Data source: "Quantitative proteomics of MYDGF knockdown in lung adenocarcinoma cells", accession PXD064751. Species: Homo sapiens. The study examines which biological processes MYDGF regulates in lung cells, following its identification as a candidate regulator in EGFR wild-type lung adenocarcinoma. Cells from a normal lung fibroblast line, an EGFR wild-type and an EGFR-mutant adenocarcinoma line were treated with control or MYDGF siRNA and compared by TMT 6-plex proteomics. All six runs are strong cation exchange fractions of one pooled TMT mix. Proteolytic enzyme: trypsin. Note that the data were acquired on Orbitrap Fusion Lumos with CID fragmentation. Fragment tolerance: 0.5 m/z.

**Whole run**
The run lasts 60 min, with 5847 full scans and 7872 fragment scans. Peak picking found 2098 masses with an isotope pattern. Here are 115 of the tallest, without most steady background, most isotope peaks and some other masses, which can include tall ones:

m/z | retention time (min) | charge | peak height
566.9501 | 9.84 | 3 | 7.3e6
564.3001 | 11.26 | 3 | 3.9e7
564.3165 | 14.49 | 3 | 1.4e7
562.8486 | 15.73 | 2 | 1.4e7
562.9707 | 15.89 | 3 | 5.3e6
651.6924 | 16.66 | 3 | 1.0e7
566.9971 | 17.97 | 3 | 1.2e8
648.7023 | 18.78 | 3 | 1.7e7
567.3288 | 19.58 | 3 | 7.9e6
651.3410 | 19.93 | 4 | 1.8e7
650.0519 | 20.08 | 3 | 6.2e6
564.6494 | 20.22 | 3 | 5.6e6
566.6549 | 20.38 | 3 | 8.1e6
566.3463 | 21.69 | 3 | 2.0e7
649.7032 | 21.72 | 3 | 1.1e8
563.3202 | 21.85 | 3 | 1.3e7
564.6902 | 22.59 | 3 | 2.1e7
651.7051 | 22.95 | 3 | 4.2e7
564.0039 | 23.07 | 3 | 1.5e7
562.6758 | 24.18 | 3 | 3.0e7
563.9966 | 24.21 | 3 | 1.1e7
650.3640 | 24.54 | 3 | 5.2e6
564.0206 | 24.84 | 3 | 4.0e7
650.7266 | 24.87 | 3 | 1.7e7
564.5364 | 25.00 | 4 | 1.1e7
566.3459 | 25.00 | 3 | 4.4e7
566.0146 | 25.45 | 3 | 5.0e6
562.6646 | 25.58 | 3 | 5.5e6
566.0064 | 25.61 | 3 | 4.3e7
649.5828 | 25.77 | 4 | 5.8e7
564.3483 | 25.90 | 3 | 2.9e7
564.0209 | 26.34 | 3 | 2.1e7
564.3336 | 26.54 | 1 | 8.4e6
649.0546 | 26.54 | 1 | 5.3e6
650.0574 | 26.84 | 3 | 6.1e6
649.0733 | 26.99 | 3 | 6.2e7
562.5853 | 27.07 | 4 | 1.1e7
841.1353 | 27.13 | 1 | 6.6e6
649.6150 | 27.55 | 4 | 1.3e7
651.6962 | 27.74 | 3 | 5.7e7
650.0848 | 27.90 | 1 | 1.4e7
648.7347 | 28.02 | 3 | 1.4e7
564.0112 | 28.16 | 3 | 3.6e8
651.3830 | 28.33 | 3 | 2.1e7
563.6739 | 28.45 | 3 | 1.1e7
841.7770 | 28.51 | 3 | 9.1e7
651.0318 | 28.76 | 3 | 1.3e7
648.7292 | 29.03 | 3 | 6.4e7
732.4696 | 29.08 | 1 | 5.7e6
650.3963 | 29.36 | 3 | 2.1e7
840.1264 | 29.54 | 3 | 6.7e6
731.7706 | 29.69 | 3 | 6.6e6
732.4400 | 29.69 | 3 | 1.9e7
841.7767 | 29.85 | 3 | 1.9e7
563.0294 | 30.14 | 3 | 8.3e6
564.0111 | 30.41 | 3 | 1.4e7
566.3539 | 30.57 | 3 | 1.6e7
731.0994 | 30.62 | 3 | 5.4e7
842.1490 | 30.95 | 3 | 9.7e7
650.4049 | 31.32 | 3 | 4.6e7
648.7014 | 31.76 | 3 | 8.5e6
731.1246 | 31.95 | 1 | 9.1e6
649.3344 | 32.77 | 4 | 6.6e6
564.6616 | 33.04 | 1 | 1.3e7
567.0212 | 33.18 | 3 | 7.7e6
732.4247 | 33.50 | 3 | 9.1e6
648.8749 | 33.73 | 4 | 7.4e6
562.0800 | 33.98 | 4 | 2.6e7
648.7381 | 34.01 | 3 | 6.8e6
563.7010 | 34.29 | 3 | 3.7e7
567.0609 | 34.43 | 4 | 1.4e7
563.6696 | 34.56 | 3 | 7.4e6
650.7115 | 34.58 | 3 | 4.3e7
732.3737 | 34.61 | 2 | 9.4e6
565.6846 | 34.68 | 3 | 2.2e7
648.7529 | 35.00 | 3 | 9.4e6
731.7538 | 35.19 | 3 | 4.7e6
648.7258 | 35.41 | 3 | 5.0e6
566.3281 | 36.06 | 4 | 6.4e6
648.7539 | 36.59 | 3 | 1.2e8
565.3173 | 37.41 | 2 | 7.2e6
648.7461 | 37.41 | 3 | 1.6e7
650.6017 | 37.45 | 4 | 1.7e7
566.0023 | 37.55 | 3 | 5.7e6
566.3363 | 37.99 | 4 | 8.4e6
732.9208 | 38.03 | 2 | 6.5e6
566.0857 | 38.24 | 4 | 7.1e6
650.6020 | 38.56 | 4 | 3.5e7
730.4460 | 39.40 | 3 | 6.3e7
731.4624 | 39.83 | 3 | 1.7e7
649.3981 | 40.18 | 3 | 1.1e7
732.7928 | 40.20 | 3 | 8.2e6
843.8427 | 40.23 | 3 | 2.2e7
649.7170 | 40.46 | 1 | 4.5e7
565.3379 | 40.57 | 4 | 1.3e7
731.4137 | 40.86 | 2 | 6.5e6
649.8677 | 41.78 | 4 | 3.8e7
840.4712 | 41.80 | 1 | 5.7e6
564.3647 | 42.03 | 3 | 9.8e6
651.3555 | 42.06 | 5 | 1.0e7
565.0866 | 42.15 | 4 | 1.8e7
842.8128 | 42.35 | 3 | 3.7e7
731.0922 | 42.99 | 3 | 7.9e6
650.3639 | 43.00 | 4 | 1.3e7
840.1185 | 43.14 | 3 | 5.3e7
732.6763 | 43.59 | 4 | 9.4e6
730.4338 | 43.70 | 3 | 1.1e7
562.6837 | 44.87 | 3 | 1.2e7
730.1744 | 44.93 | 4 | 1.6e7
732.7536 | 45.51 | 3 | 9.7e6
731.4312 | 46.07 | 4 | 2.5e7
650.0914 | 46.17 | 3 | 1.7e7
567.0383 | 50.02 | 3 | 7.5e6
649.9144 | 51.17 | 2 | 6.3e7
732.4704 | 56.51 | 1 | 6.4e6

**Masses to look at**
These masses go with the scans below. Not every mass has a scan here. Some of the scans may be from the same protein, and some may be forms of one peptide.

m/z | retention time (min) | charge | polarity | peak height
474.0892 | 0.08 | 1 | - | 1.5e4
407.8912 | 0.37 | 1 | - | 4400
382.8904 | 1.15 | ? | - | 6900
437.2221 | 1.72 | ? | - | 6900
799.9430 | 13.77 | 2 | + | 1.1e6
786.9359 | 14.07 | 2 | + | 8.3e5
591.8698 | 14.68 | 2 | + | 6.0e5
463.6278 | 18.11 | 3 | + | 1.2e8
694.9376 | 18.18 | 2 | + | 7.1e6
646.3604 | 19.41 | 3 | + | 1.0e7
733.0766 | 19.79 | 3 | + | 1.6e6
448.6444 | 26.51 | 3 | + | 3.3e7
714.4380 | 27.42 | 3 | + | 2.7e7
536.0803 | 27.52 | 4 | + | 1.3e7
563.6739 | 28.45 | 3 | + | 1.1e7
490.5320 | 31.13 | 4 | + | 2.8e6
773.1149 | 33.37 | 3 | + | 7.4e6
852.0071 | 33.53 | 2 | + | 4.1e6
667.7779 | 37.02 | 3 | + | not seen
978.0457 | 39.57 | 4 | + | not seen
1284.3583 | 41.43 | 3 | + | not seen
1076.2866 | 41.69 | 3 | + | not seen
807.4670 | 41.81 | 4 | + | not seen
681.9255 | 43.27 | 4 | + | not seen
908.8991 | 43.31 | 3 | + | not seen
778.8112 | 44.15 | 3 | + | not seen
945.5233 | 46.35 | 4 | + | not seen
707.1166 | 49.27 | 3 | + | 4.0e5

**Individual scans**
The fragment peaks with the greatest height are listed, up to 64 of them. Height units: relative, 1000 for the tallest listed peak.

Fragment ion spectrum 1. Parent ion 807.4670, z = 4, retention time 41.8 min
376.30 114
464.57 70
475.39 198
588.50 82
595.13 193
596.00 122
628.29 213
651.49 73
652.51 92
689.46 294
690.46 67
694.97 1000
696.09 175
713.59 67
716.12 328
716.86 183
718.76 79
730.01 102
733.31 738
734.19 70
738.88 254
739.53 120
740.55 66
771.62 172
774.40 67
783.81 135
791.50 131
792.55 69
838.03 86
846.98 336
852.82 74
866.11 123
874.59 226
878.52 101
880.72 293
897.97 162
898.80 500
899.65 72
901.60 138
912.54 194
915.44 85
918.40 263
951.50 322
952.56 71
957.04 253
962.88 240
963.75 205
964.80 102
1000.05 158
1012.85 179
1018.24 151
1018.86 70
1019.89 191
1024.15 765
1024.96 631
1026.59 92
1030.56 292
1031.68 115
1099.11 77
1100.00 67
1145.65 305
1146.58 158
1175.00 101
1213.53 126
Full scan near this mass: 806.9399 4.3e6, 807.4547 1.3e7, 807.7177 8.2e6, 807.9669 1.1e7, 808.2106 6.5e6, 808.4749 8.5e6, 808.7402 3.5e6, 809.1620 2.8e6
Likeliest peptide: (tmt)-EWQELDDAEK(tmt)VQREPLLTLVK(tmt) (prob. 99%)
Assigned peaks: 376.30 (y1), 475.39 (y2), 588.50 (y3), 628.29 (y12^3), 689.46 (y4), 690.46 (y4 isotope), 694.97 (y14^3), 713.59 (y10^2), 733.31 (y15^3), 771.62 (b15^3 or y16^3), 774.40 (a4), 846.98 (b17^3), 880.72 (b18^3), 901.60 (b11^2), 915.44 (b5), 918.40 (b19^3), 951.50 (b20^3), 1012.85 (y7), 1030.56 (b6), 1031.68 (b6 isotope), 1145.65 (b7), 1146.58 (b7 isotope), 1213.53 (y17^2 or b16^2)

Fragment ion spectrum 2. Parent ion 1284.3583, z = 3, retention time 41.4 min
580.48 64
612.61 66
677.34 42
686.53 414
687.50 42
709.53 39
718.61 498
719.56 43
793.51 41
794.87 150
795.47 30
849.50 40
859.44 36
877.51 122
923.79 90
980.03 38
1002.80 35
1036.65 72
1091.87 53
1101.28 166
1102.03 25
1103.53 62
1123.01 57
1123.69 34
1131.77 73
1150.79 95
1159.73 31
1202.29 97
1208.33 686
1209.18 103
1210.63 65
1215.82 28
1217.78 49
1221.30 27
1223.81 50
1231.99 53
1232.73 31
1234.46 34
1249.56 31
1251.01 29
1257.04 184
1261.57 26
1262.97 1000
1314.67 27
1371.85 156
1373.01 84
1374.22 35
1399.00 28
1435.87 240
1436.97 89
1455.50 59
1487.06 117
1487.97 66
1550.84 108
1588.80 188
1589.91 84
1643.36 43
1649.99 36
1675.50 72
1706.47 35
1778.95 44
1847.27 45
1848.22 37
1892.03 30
Likeliest peptide: (tmt)-RDNYVPEVSALDQEIIEVDPDTK(tmt)EM(ox)LK(tmt) via the M+1 peak (prob. 99%)
Assigned peaks: 718.61 (y8^2), 794.87 (b12^2), 849.50 (a5), 877.51 (b5), 923.79 (b14^2), 980.03 (b15^2), 1036.65 (b16^2), 1101.28 (b17^2), 1103.53 (b7), 1131.77 (y15^2), 1150.79 (b18^2), 1208.33 (b19^2), 1223.81 (y6), 1257.04 (b20^2), 1435.87 (y8), 1436.97 (y8 isotope), 1487.06 (y22^2), 1550.84 (y9), 1588.80 (b12), 1589.91 (b12 isotope), 1649.99 (y10), 1675.50 (y25^2), 1778.95 (y11), 1892.03 (y12)

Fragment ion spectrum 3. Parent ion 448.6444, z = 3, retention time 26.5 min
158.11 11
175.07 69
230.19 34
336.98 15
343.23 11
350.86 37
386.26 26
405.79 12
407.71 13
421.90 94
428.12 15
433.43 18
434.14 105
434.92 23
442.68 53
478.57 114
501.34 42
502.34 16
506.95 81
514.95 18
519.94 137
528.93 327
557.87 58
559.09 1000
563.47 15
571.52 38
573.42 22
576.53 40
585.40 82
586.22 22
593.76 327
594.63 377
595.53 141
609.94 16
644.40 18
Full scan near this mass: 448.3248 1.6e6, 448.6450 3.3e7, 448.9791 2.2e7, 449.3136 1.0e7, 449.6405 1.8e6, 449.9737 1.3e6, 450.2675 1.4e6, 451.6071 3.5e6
Likeliest peptide: (tmt)-LK(tmt)AAITIR (prob. 99%)
Assigned peaks: 175.07 (y1), 350.86 (b2^2), 386.26 (b3^2), 421.90 (b4^2), 442.68 (p-H2O^3), 478.57 (b5^2), 501.34 (y7^2), 519.94 (b6-H2O^2), 528.93 (b6^2), 573.42 (y5), 576.53 (b7-H2O^2), 585.40 (b7^2)

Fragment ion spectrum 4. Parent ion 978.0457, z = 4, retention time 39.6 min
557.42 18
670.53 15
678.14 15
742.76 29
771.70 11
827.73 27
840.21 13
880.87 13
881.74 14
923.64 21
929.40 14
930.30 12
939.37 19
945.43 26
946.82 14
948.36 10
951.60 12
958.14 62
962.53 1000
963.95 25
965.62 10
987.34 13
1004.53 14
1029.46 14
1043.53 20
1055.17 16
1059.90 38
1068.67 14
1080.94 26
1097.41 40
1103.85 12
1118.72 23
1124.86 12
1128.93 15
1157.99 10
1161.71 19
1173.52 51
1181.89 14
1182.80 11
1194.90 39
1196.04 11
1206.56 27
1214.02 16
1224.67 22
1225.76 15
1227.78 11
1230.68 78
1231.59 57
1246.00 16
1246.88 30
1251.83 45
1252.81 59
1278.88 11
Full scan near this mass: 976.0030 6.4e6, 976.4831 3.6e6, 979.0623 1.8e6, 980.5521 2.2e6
Likeliest peptide: (tmt)-VVELPK(tmt)TEEGLGFNIM(ox)GGK(tmt)EQNSPIYISR (prob. 90%)
Assigned peaks: 827.73 (b11^2), 1206.56 (y10)

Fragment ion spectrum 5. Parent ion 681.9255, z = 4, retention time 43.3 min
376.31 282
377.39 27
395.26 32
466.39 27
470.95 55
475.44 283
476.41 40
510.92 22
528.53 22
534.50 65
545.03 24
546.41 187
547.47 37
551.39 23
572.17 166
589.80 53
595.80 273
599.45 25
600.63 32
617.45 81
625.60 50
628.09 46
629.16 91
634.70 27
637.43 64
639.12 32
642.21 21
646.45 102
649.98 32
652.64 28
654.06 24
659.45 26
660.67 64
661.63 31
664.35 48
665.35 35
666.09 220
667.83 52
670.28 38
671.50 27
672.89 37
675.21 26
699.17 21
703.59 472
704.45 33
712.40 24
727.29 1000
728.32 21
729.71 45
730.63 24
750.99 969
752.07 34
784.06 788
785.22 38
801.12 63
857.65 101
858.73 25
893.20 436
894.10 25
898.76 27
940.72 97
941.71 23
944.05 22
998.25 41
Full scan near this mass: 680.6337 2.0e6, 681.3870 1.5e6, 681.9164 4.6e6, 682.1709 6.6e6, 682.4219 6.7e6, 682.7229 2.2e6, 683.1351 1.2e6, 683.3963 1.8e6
Likeliest peptide: (tmt)-AK(tmt)EM(ox)GLPVGTAAIAPIIAAVK(tmt) (prob. 99%)
Assigned peaks: 376.31 (y1), 377.39 (y1 isotope), 475.44 (y2), 476.41 (y2 isotope), 546.41 (y3), 547.47 (y3 isotope), 599.45 (y4-H2O), 617.45 (y4), 857.65 (b13^2), 893.20 (b14^2), 940.72 (y7)

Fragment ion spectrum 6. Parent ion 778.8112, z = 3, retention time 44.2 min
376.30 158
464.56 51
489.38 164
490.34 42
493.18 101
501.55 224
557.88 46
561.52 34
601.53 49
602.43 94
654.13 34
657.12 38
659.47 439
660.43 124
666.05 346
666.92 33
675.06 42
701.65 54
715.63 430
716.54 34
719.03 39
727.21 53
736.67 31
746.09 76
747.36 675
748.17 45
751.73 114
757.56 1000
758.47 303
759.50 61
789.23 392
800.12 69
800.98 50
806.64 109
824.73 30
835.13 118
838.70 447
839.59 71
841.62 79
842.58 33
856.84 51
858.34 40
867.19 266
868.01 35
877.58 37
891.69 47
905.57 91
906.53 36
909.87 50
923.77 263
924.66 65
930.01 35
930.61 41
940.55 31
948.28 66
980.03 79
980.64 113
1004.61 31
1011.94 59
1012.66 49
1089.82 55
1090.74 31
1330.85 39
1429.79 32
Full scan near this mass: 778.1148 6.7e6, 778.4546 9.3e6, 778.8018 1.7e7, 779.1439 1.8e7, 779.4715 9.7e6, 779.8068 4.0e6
Likeliest peptide: (tmt)-K(tmt)LWDISEVM(ox)VGLLK(tmt) (prob. 99%)
Assigned peaks: 376.30 (y1), 489.38 (y2), 490.34 (y2 isotope), 501.55 (b4^2), 557.88 (b5^2), 602.43 (y3), 659.47 (y4), 660.43 (y4 isotope), 666.05 (b7^2), 715.63 (b8^2), 789.23 (b9^2), 838.70 (b10^2), 867.19 (b11^2), 905.57 (y6), 906.53 (y6 isotope), 923.77 (b12^2), 980.03 (b13^2), 1004.61 (y7), 1330.85 (b7), 1429.79 (b8)

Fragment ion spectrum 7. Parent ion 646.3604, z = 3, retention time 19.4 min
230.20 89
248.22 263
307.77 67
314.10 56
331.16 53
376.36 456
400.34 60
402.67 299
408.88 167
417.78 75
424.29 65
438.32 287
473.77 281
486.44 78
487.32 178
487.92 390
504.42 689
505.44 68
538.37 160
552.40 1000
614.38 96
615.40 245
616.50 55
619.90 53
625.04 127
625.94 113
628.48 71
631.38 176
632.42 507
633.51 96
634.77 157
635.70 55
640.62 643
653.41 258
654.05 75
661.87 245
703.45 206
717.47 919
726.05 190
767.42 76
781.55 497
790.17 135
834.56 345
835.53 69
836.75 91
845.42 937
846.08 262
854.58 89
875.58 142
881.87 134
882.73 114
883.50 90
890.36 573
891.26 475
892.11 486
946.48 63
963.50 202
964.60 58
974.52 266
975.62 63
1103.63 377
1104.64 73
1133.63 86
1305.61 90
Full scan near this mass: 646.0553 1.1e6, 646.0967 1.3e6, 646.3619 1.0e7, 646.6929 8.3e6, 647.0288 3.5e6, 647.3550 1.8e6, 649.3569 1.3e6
Likeliest peptide: no peptide assigned

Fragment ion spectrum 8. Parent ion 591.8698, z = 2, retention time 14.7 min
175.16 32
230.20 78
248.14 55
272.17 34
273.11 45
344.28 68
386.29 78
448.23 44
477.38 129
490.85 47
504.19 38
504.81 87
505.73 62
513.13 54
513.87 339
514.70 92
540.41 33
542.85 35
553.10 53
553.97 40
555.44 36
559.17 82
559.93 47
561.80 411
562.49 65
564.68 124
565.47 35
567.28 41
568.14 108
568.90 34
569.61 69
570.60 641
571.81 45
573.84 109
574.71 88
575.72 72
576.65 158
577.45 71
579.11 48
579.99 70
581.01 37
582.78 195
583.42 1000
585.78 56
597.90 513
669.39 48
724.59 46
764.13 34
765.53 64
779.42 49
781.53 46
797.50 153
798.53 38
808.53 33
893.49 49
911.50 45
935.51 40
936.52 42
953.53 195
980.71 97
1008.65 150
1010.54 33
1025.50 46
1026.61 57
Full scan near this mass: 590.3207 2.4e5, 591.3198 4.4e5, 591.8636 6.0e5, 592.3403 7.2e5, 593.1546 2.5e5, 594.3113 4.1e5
Likeliest peptide: (tmt)-RQGGLGPIR (prob. 99%)
Assigned peaks: 175.16 (y1), 386.29 (b1), 504.81 (b8^2), 555.44 (y5), 582.78 (p-H2O^2), 669.39 (y7), 781.53 (b6-NH3), 797.50 (y8), 798.53 (b6), 980.71 (a8), 1008.65 (b8)

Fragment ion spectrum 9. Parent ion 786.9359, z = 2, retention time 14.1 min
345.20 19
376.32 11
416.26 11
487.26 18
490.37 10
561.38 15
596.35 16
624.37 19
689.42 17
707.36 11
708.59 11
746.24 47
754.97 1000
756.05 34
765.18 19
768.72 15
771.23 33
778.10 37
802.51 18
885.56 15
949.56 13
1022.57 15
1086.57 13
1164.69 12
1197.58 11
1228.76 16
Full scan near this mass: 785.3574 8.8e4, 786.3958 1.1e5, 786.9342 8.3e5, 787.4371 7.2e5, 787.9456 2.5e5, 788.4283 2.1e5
Likeliest peptide: (tmt)-DAAHM(ox)LQANK(tmt) (prob. 90%)
Assigned peaks: 376.32 (y1), 490.37 (y2), 561.38 (y3), 689.42 (y4), 771.23 (b5), 778.10 (p-H2O^2), 1197.58 (b9)

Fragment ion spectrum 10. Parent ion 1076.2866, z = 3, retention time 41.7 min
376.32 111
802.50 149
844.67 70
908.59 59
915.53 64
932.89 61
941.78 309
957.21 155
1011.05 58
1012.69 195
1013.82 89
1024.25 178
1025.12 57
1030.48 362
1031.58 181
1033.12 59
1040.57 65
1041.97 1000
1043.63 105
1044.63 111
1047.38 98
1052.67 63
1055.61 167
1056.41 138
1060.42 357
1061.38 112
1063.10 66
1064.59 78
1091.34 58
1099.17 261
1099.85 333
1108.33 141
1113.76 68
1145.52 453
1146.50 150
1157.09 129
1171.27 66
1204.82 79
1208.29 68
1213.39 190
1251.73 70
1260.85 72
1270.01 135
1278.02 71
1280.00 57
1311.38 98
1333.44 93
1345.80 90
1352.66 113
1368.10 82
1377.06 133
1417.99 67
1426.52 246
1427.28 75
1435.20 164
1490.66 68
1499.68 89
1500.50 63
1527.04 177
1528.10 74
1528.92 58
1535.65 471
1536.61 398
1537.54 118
The same neutral mass as scan 1, in a different charge state and at about the same time. Shared peaks include that scan's b6, b7, y1 and y7.
Likeliest peptide: (tmt)-EWQELDDAEK(tmt)VQREPLLTLVK(tmt) (prob. 99%)
Assigned peaks: 376.32 (y1), 802.50 (y5), 941.78 (y12^2), 957.21 (y20^3 or b12-NH3^2), 1012.69 (y7), 1013.82 (y7 isotope), 1030.48 (b6), 1031.58 (b6 isotope), 1041.97 (y14^2), 1043.63 (b13^2), 1099.17 (y15^2 or b14-H2O^2), 1108.33 (b14^2), 1145.52 (b7), 1146.50 (b7 isotope), 1157.09 (b15^2 or y16^2), 1213.39 (y17^2 or b16^2), 1260.85 (b17-H2O^2), 1270.01 (b17^2), 1278.02 (y18^2), 1311.38 (b18-H2O^2), 1377.06 (b19^2), 1426.52 (b20^2), 1435.20 (y20^2)

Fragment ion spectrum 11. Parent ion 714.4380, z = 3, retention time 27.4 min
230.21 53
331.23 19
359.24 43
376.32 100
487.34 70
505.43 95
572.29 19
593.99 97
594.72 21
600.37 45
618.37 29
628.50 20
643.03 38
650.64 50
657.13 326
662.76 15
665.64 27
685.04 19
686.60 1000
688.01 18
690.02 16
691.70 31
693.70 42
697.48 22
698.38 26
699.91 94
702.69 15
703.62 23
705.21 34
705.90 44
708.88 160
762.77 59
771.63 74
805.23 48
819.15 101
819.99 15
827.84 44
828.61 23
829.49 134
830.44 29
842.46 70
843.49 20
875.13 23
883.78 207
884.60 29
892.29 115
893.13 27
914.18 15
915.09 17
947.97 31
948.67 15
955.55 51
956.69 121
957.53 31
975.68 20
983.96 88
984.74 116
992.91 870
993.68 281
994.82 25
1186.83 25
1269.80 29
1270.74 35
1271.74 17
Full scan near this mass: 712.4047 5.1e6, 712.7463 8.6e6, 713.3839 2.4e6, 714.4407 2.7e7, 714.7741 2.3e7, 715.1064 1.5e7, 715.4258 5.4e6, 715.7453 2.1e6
Likeliest peptide: (tmt)-EQLNQIK(tmt)NPIEK(tmt) (prob. 99%)
Assigned peaks: 376.32 (y1), 505.43 (y2), 593.99 (y6^2), 618.37 (y3), 650.64 (y7^2), 657.13 (b7^2), 698.38 (y4-NH3), 708.88 (p-H2O^3), 771.63 (y9^2), 819.15 (b10^2 or y10-H2O^2), 829.49 (y5), 830.44 (y5 isotope), 842.46 (b5), 843.49 (b5 isotope), 883.78 (b11^2 or y11-NH3^2), 892.29 (y11^2), 955.55 (b6), 1186.83 (y6)

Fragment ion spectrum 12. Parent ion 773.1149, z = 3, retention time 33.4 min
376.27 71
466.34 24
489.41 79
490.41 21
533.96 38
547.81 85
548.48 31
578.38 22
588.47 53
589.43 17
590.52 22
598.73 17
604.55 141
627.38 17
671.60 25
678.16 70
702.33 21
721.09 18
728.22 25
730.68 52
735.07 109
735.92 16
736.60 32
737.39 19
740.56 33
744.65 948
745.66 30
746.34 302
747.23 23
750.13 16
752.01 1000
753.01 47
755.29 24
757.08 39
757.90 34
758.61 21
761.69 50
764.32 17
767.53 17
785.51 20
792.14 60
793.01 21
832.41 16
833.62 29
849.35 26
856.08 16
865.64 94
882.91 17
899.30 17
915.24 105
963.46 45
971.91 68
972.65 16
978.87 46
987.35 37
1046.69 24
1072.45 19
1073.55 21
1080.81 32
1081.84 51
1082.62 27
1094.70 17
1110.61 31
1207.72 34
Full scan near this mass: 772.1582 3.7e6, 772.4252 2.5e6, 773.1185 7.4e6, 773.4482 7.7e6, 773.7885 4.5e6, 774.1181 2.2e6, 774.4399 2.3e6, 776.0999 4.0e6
Likeliest peptide: (tmt)-DK(tmt)TQYIFNNM(ox)VLK(tmt) (prob. 99%)
Assigned peaks: 376.27 (y1), 466.34 (b4^2), 489.41 (y2), 490.41 (y2 isotope), 547.81 (b5^2), 588.47 (y3), 589.43 (y3 isotope), 604.55 (b6^2), 735.07 (b8^2), 785.51 (b3-H2O), 792.14 (b9^2), 865.64 (b10^2), 915.24 (b11^2), 963.46 (y6), 1110.61 (y7), 1207.72 (b6)

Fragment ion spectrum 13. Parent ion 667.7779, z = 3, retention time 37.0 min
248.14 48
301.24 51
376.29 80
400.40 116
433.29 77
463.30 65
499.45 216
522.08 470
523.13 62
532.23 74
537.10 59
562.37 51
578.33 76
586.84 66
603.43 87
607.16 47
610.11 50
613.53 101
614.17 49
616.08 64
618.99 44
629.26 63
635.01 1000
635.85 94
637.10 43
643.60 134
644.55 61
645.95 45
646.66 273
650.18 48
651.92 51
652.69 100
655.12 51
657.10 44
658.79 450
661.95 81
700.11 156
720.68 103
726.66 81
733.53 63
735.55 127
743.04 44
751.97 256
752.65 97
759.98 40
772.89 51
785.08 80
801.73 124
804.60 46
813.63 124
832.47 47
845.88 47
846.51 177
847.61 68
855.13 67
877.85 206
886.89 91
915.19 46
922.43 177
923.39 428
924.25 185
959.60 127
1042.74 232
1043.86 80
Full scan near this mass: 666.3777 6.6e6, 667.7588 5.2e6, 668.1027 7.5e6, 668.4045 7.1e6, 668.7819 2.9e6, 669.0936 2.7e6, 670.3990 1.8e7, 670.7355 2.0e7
Likeliest peptide: (tmt)-AVVPSYIPLVK(tmt)K(tmt) (prob. 99%)
Assigned peaks: 301.24 (b1), 376.29 (y1), 400.40 (b2), 499.45 (b3), 522.08 (y5^2), 635.01 (b10^2), 661.95 (p-H2O^3), 733.53 (y2), 751.97 (y9^2), 801.73 (y10^2), 813.63 (b11^2), 846.51 (b6), 847.61 (b6 isotope), 959.60 (b7), 1042.74 (y5), 1043.86 (y5 isotope)

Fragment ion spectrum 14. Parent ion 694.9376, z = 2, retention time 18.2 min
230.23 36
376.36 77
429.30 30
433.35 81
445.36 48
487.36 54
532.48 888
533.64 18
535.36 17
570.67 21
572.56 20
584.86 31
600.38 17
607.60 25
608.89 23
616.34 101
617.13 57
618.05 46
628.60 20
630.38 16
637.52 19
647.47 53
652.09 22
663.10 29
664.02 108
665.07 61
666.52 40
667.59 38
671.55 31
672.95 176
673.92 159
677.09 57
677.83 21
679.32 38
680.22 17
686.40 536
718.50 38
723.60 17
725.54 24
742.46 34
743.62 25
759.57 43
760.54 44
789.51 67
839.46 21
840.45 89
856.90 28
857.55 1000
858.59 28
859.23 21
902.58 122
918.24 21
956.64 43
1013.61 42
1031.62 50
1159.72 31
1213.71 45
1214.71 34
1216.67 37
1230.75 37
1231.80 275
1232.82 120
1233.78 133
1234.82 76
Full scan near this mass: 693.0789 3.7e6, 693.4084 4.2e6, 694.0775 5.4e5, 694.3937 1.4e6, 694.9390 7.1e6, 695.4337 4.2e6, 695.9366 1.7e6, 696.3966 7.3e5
Likeliest peptide: (tmt)-TRLAADVGK(tmt) (prob. 99%)
Assigned peaks: 376.36 (y1), 433.35 (y2), 487.36 (b2), 532.48 (y3), 533.64 (y3 isotope), 600.38 (b3), 630.38 (y4-NH3), 647.47 (y4), 671.55 (b4), 686.40 (p-H2O^2), 718.50 (y5), 725.54 (b5-NH3), 742.46 (b5), 789.51 (y6), 839.46 (b6-H2O), 840.45 (b6-NH3), 857.55 (b6), 858.59 (b6 isotope), 902.58 (y7), 956.64 (b7), 1013.61 (b8)

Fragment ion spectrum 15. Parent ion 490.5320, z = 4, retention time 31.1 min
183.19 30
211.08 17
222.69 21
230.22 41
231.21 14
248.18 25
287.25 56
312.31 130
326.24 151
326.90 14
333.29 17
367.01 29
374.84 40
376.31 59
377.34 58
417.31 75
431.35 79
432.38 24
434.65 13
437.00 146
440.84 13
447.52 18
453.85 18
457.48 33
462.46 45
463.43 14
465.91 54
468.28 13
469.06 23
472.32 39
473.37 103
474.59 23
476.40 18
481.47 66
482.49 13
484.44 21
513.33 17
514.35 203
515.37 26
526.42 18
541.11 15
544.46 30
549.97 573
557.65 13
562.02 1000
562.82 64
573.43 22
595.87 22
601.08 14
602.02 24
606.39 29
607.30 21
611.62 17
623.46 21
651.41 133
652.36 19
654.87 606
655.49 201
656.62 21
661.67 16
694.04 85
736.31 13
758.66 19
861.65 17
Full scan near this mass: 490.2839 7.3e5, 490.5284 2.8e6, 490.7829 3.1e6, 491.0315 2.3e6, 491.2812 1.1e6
Likeliest peptide: (tmt)-GGLGHPLPELADELRR (prob. 99%)
Assigned peaks: 287.25 (b1), 326.24 (b2-H2O or b5^2), 374.84 (b6^2), 437.00 (y7^2 or y11^3), 457.48 (b3), 514.35 (b4), 515.37 (b4 isotope), 544.46 (b9^2), 549.97 (y9^2), 573.43 (y4), 606.39 (y10^2), 651.41 (b5), 652.36 (b5 isotope), 654.87 (y11^2), 694.04 (b12^2)

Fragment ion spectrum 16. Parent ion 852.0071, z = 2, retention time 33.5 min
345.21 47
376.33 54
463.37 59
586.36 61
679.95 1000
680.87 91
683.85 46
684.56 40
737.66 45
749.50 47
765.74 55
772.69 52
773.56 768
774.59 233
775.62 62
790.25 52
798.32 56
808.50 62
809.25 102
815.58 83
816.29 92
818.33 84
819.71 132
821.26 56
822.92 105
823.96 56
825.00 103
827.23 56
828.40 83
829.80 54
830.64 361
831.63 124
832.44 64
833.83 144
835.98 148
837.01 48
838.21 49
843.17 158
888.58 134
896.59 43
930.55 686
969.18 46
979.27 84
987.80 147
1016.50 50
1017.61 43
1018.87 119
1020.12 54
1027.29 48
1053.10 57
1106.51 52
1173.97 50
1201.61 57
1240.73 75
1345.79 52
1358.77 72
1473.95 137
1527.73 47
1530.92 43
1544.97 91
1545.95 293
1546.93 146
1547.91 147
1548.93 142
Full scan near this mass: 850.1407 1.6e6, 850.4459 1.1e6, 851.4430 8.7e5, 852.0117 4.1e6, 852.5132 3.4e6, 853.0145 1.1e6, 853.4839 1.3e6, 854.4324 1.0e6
Likeliest peptide: (tmt)-DLK(tmt)DYFSK(tmt) (prob. 95%)
Assigned peaks: 345.21 (b1), 376.33 (y1), 463.37 (y2), 679.95 (y7^2), 773.56 (y4), 774.59 (y4 isotope), 815.58 (b3), 843.17 (p-H2O^2), 888.58 (y5), 930.55 (b4), 1240.73 (b6), 1358.77 (y7)

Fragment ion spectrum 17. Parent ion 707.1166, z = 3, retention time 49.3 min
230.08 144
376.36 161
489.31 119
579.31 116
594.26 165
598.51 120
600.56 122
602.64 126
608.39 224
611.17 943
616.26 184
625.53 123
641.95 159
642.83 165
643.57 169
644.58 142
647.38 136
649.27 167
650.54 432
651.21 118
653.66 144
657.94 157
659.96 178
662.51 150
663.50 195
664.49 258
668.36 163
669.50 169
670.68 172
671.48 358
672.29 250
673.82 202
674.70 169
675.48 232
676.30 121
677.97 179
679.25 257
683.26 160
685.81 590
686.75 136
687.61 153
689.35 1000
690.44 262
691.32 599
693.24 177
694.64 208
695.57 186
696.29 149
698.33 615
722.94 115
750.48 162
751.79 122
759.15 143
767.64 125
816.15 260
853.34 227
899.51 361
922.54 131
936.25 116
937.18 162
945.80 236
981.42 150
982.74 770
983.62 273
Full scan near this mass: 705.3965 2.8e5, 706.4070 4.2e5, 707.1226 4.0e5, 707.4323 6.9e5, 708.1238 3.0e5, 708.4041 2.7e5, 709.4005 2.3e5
Likeliest peptide: (tmt)-ALALWDK(tmt)LFNLK(tmt) (prob. 95%)
Assigned peaks: 376.36 (y1), 489.31 (y2), 598.51 (b4), 611.17 (y6^2), 668.36 (y7^2), 685.81 (b8^2), 750.48 (y4), 759.15 (b9^2), 816.15 (b10^2), 899.51 (b6)

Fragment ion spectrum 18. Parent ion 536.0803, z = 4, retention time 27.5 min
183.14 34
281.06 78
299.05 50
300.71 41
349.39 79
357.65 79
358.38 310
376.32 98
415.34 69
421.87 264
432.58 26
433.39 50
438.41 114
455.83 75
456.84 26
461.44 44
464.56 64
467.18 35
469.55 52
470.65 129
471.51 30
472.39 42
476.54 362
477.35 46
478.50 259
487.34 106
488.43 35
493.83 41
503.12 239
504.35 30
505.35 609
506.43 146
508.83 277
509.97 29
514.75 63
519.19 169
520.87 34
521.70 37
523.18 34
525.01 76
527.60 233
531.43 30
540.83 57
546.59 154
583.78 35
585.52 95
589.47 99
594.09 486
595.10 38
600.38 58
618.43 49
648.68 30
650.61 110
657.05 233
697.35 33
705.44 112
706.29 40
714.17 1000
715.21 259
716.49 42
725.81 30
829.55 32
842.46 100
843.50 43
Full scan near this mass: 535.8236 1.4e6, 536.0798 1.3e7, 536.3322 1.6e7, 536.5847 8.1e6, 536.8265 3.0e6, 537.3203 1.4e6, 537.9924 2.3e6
The same neutral mass as scan 11, in a different charge state and at about the same time. Shared peaks include that scan's b5, b7^2, y1, y2, y3, y5, y6^2 and y7^2.
Likeliest peptide: (tmt)-EQLNQIK(tmt)NPIEK(tmt) (prob. 99%)
Assigned peaks: 358.38 (y4^2 or y1-H2O), 376.32 (y1), 421.87 (b5^2), 478.50 (b6^2), 487.34 (b2 or y2-H2O), 505.35 (y2), 506.43 (y2 isotope), 594.09 (y6^2), 618.43 (y3), 650.61 (y7^2), 657.05 (b7^2), 714.17 (b8^2), 829.55 (y5), 842.46 (b5), 843.50 (b5 isotope)

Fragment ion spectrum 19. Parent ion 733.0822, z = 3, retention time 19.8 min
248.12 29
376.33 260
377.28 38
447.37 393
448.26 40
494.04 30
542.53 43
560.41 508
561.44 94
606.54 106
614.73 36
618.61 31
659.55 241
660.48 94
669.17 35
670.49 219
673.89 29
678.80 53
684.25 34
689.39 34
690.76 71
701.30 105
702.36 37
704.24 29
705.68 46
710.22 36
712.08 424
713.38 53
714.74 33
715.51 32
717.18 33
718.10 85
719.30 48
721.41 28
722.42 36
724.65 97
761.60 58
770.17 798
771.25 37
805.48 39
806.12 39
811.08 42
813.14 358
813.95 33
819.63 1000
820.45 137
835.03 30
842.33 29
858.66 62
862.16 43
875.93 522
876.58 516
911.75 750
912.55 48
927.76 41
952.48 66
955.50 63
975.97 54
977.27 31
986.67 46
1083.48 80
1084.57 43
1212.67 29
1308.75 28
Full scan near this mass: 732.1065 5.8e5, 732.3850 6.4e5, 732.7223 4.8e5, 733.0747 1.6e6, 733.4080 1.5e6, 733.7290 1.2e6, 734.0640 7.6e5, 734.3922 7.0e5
Likeliest peptide: (tmt)-HM(ox)QAELQQQQAVLAK(tmt) (prob. 99%)
Assigned peaks: 376.33 (y1), 377.28 (y1 isotope), 447.37 (y2), 448.26 (y2 isotope), 494.04 (y7^2), 560.41 (y3), 561.44 (y3 isotope), 606.54 (b8^2), 659.55 (y4), 660.48 (y4 isotope), 670.49 (b9^2), 713.38 (b4), 770.17 (b11^2), 819.63 (b12^2), 858.66 (y6), 875.93 (b13^2), 911.75 (b14^2), 955.50 (b6), 986.67 (y7), 1083.48 (b7), 1084.57 (b7 isotope)

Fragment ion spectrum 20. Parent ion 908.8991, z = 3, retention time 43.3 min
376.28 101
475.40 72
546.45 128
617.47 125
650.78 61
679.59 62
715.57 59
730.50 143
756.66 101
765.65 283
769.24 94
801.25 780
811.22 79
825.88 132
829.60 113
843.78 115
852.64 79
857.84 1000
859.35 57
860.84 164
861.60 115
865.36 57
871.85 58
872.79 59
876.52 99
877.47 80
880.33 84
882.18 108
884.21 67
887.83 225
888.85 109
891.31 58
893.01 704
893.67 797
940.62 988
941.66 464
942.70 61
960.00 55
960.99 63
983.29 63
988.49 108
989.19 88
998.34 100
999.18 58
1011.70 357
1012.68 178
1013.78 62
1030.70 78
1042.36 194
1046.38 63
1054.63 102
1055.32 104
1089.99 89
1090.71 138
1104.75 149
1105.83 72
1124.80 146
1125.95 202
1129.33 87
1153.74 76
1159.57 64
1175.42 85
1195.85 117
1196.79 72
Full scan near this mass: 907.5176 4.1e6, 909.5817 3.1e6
The same neutral mass as scan 5, at another charge and at about the same time. The peaks in common include that scan's b13^2, b14^2, y1, y2, y3, y4 and y7.
Likeliest peptide: (tmt)-AK(tmt)EM(ox)GLPVGTAAIAPIIAAVK(tmt) (prob. 99%)
Assigned peaks: 376.28 (y1), 475.40 (y2), 546.45 (y3), 617.47 (y4), 679.59 (b9^2), 730.50 (y5), 756.66 (b11-H2O^2), 765.65 (b11^2), 801.25 (b12^2), 811.22 (y15^2), 843.78 (y6), 857.84 (b13^2), 884.21 (b14-H2O^2), 893.01 (b14^2), 940.62 (y7), 989.19 (b16-H2O^2), 998.34 (b16^2), 1011.70 (y8), 1012.68 (y8 isotope), 1054.63 (b17^2), 1104.75 (b6), 1105.83 (b6 isotope), 1124.80 (y9), 1125.95 (b19^2), 1175.42 (b20^2), 1195.85 (y10), 1196.79 (y10 isotope)

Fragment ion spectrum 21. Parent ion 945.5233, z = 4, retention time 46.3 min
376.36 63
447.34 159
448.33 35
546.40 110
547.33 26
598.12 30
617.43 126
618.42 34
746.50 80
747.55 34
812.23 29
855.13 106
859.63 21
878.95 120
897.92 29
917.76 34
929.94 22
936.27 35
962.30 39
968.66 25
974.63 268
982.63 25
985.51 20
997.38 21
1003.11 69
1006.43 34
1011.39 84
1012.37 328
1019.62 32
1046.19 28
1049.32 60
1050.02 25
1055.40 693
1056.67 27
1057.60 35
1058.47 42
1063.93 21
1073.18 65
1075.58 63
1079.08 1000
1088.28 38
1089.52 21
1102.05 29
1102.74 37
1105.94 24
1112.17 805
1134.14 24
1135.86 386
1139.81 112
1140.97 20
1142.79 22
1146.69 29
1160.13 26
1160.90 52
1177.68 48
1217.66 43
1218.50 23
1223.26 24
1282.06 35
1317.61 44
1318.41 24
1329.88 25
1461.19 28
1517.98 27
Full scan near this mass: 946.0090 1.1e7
Likeliest peptide: (tmt)-EK(tmt)FEPTVFRDTLVQGLNEAGDDLEAVAK(tmt) (prob. 99%)
Assigned peaks: 376.36 (y1), 447.34 (y2), 448.33 (y2 isotope), 546.40 (y3), 547.33 (y3 isotope), 617.43 (y4), 618.42 (y4 isotope), 746.50 (y5), 747.55 (y5 isotope), 859.63 (y6), 878.95 (b19^3), 974.63 (y7), 1011.39 (b13^2), 1012.37 (b23^3), 1146.69 (y9), 1160.13 (b16^2), 1217.66 (y10), 1218.50 (y10 isotope)

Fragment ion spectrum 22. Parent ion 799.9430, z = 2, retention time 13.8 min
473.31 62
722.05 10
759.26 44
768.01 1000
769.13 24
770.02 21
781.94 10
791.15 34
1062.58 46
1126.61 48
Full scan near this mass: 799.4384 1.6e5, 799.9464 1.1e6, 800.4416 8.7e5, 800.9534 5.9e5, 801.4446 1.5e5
Likeliest peptide: (tmt)-YK(tmt)M(ox)GGDIANR (prob. 60%)
Assigned peaks: 473.31 (y4), 791.15 (p-H2O^2), 1126.61 (b6)

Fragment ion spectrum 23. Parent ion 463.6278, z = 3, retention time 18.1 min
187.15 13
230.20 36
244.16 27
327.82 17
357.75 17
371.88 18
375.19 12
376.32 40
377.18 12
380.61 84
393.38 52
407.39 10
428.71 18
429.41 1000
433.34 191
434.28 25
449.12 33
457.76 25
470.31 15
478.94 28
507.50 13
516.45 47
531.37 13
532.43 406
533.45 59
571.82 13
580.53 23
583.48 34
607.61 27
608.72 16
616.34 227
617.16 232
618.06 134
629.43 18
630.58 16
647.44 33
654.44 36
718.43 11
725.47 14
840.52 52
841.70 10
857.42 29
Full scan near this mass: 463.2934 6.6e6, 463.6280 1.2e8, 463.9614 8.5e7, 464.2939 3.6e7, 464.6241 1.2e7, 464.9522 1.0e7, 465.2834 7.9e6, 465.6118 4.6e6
The same neutral mass as scan 14, at another charge and at about the same time. The peaks in common include scan 14's b6, y1, y2, y3, y4 and y5.
Likeliest peptide: (tmt)-TRLAADVGK(tmt) (prob. 99%)
Assigned peaks: 244.16 (b2^2), 376.32 (y1), 377.18 (y1 isotope), 429.41 (b6^2), 433.34 (y2), 434.28 (y2 isotope), 457.76 (p-H2O^3), 478.94 (b7^2), 532.43 (y3), 533.45 (y3 isotope), 583.48 (b3-NH3), 647.44 (y4), 654.44 (b4-NH3), 718.43 (y5), 840.52 (b6-NH3), 841.70 (b6-NH3 isotope), 857.42 (b6)

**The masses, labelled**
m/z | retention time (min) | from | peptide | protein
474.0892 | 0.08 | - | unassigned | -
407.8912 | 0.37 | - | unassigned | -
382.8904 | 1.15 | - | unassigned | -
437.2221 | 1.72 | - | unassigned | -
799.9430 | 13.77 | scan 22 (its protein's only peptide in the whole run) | (tmt)-YK(tmt)M(ox)GGDIANR (uncertain) | PA2G4, if the peptide is right (rests on one peptide)
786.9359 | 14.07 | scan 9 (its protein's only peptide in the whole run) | (tmt)-DAAHM(ox)LQANK(tmt) | SPAG7 (rests on one peptide)
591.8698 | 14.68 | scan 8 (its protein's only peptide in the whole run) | (tmt)-RQGGLGPIR | PRDX4 (rests on one peptide)
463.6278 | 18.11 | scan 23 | (tmt)-TRLAADVGK(tmt) | SLC25A6 (or a close relative)
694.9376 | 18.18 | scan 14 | (tmt)-TRLAADVGK(tmt) | SLC25A6 (or a close relative)
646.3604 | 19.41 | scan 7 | unassigned | -
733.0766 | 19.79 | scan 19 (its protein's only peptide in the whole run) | (tmt)-HM(ox)QAELQQQQAVLAK(tmt) | SPAG5 (rests on one peptide)
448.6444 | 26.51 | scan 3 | (tmt)-LK(tmt)AAITIR | ABCE1
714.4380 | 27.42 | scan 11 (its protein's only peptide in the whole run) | (tmt)-EQLNQIK(tmt)NPIEK(tmt) | JAG1 (rests on one peptide)
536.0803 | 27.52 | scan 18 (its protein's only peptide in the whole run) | (tmt)-EQLNQIK(tmt)NPIEK(tmt) | JAG1 (rests on one peptide)
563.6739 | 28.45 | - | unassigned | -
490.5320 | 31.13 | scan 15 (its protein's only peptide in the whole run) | (tmt)-GGLGHPLPELADELRR | SEMA4C (rests on one peptide)
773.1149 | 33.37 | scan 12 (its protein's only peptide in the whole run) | (tmt)-DK(tmt)TQYIFNNM(ox)VLK(tmt) | MAN2A1 (rests on one peptide)
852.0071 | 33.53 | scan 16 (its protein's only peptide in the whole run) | (tmt)-DLK(tmt)DYFSK(tmt) | HNRNPD (rests on one peptide)
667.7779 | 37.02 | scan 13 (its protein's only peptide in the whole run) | (tmt)-AVVPSYIPLVK(tmt)K(tmt) | CPOX (rests on one peptide)
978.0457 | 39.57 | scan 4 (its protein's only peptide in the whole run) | (tmt)-VVELPK(tmt)TEEGLGFNIM(ox)GGK(tmt)EQNSPIYISR | LIN7C (rests on one peptide)
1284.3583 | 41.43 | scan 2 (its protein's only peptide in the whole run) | (tmt)-RDNYVPEVSALDQEIIEVDPDTK(tmt)EM(ox)LK(tmt) via the M+1 peak | RPS17 (rests on one peptide)
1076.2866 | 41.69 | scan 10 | (tmt)-EWQELDDAEK(tmt)VQREPLLTLVK(tmt) | PSMD2
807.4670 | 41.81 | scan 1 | (tmt)-EWQELDDAEK(tmt)VQREPLLTLVK(tmt) | PSMD2
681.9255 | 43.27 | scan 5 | (tmt)-AK(tmt)EM(ox)GLPVGTAAIAPIIAAVK(tmt) | ELAC2
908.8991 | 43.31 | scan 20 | (tmt)-AK(tmt)EM(ox)GLPVGTAAIAPIIAAVK(tmt) | ELAC2
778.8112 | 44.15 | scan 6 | (tmt)-K(tmt)LWDISEVM(ox)VGLLK(tmt) | RDH14
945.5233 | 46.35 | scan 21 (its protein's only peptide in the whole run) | (tmt)-EK(tmt)FEPTVFRDTLVQGLNEAGDDLEAVAK(tmt) | BZW2 (rests on one peptide)
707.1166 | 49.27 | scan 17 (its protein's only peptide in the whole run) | (tmt)-ALALWDK(tmt)LFNLK(tmt) | SYNE2 (rests on one peptide)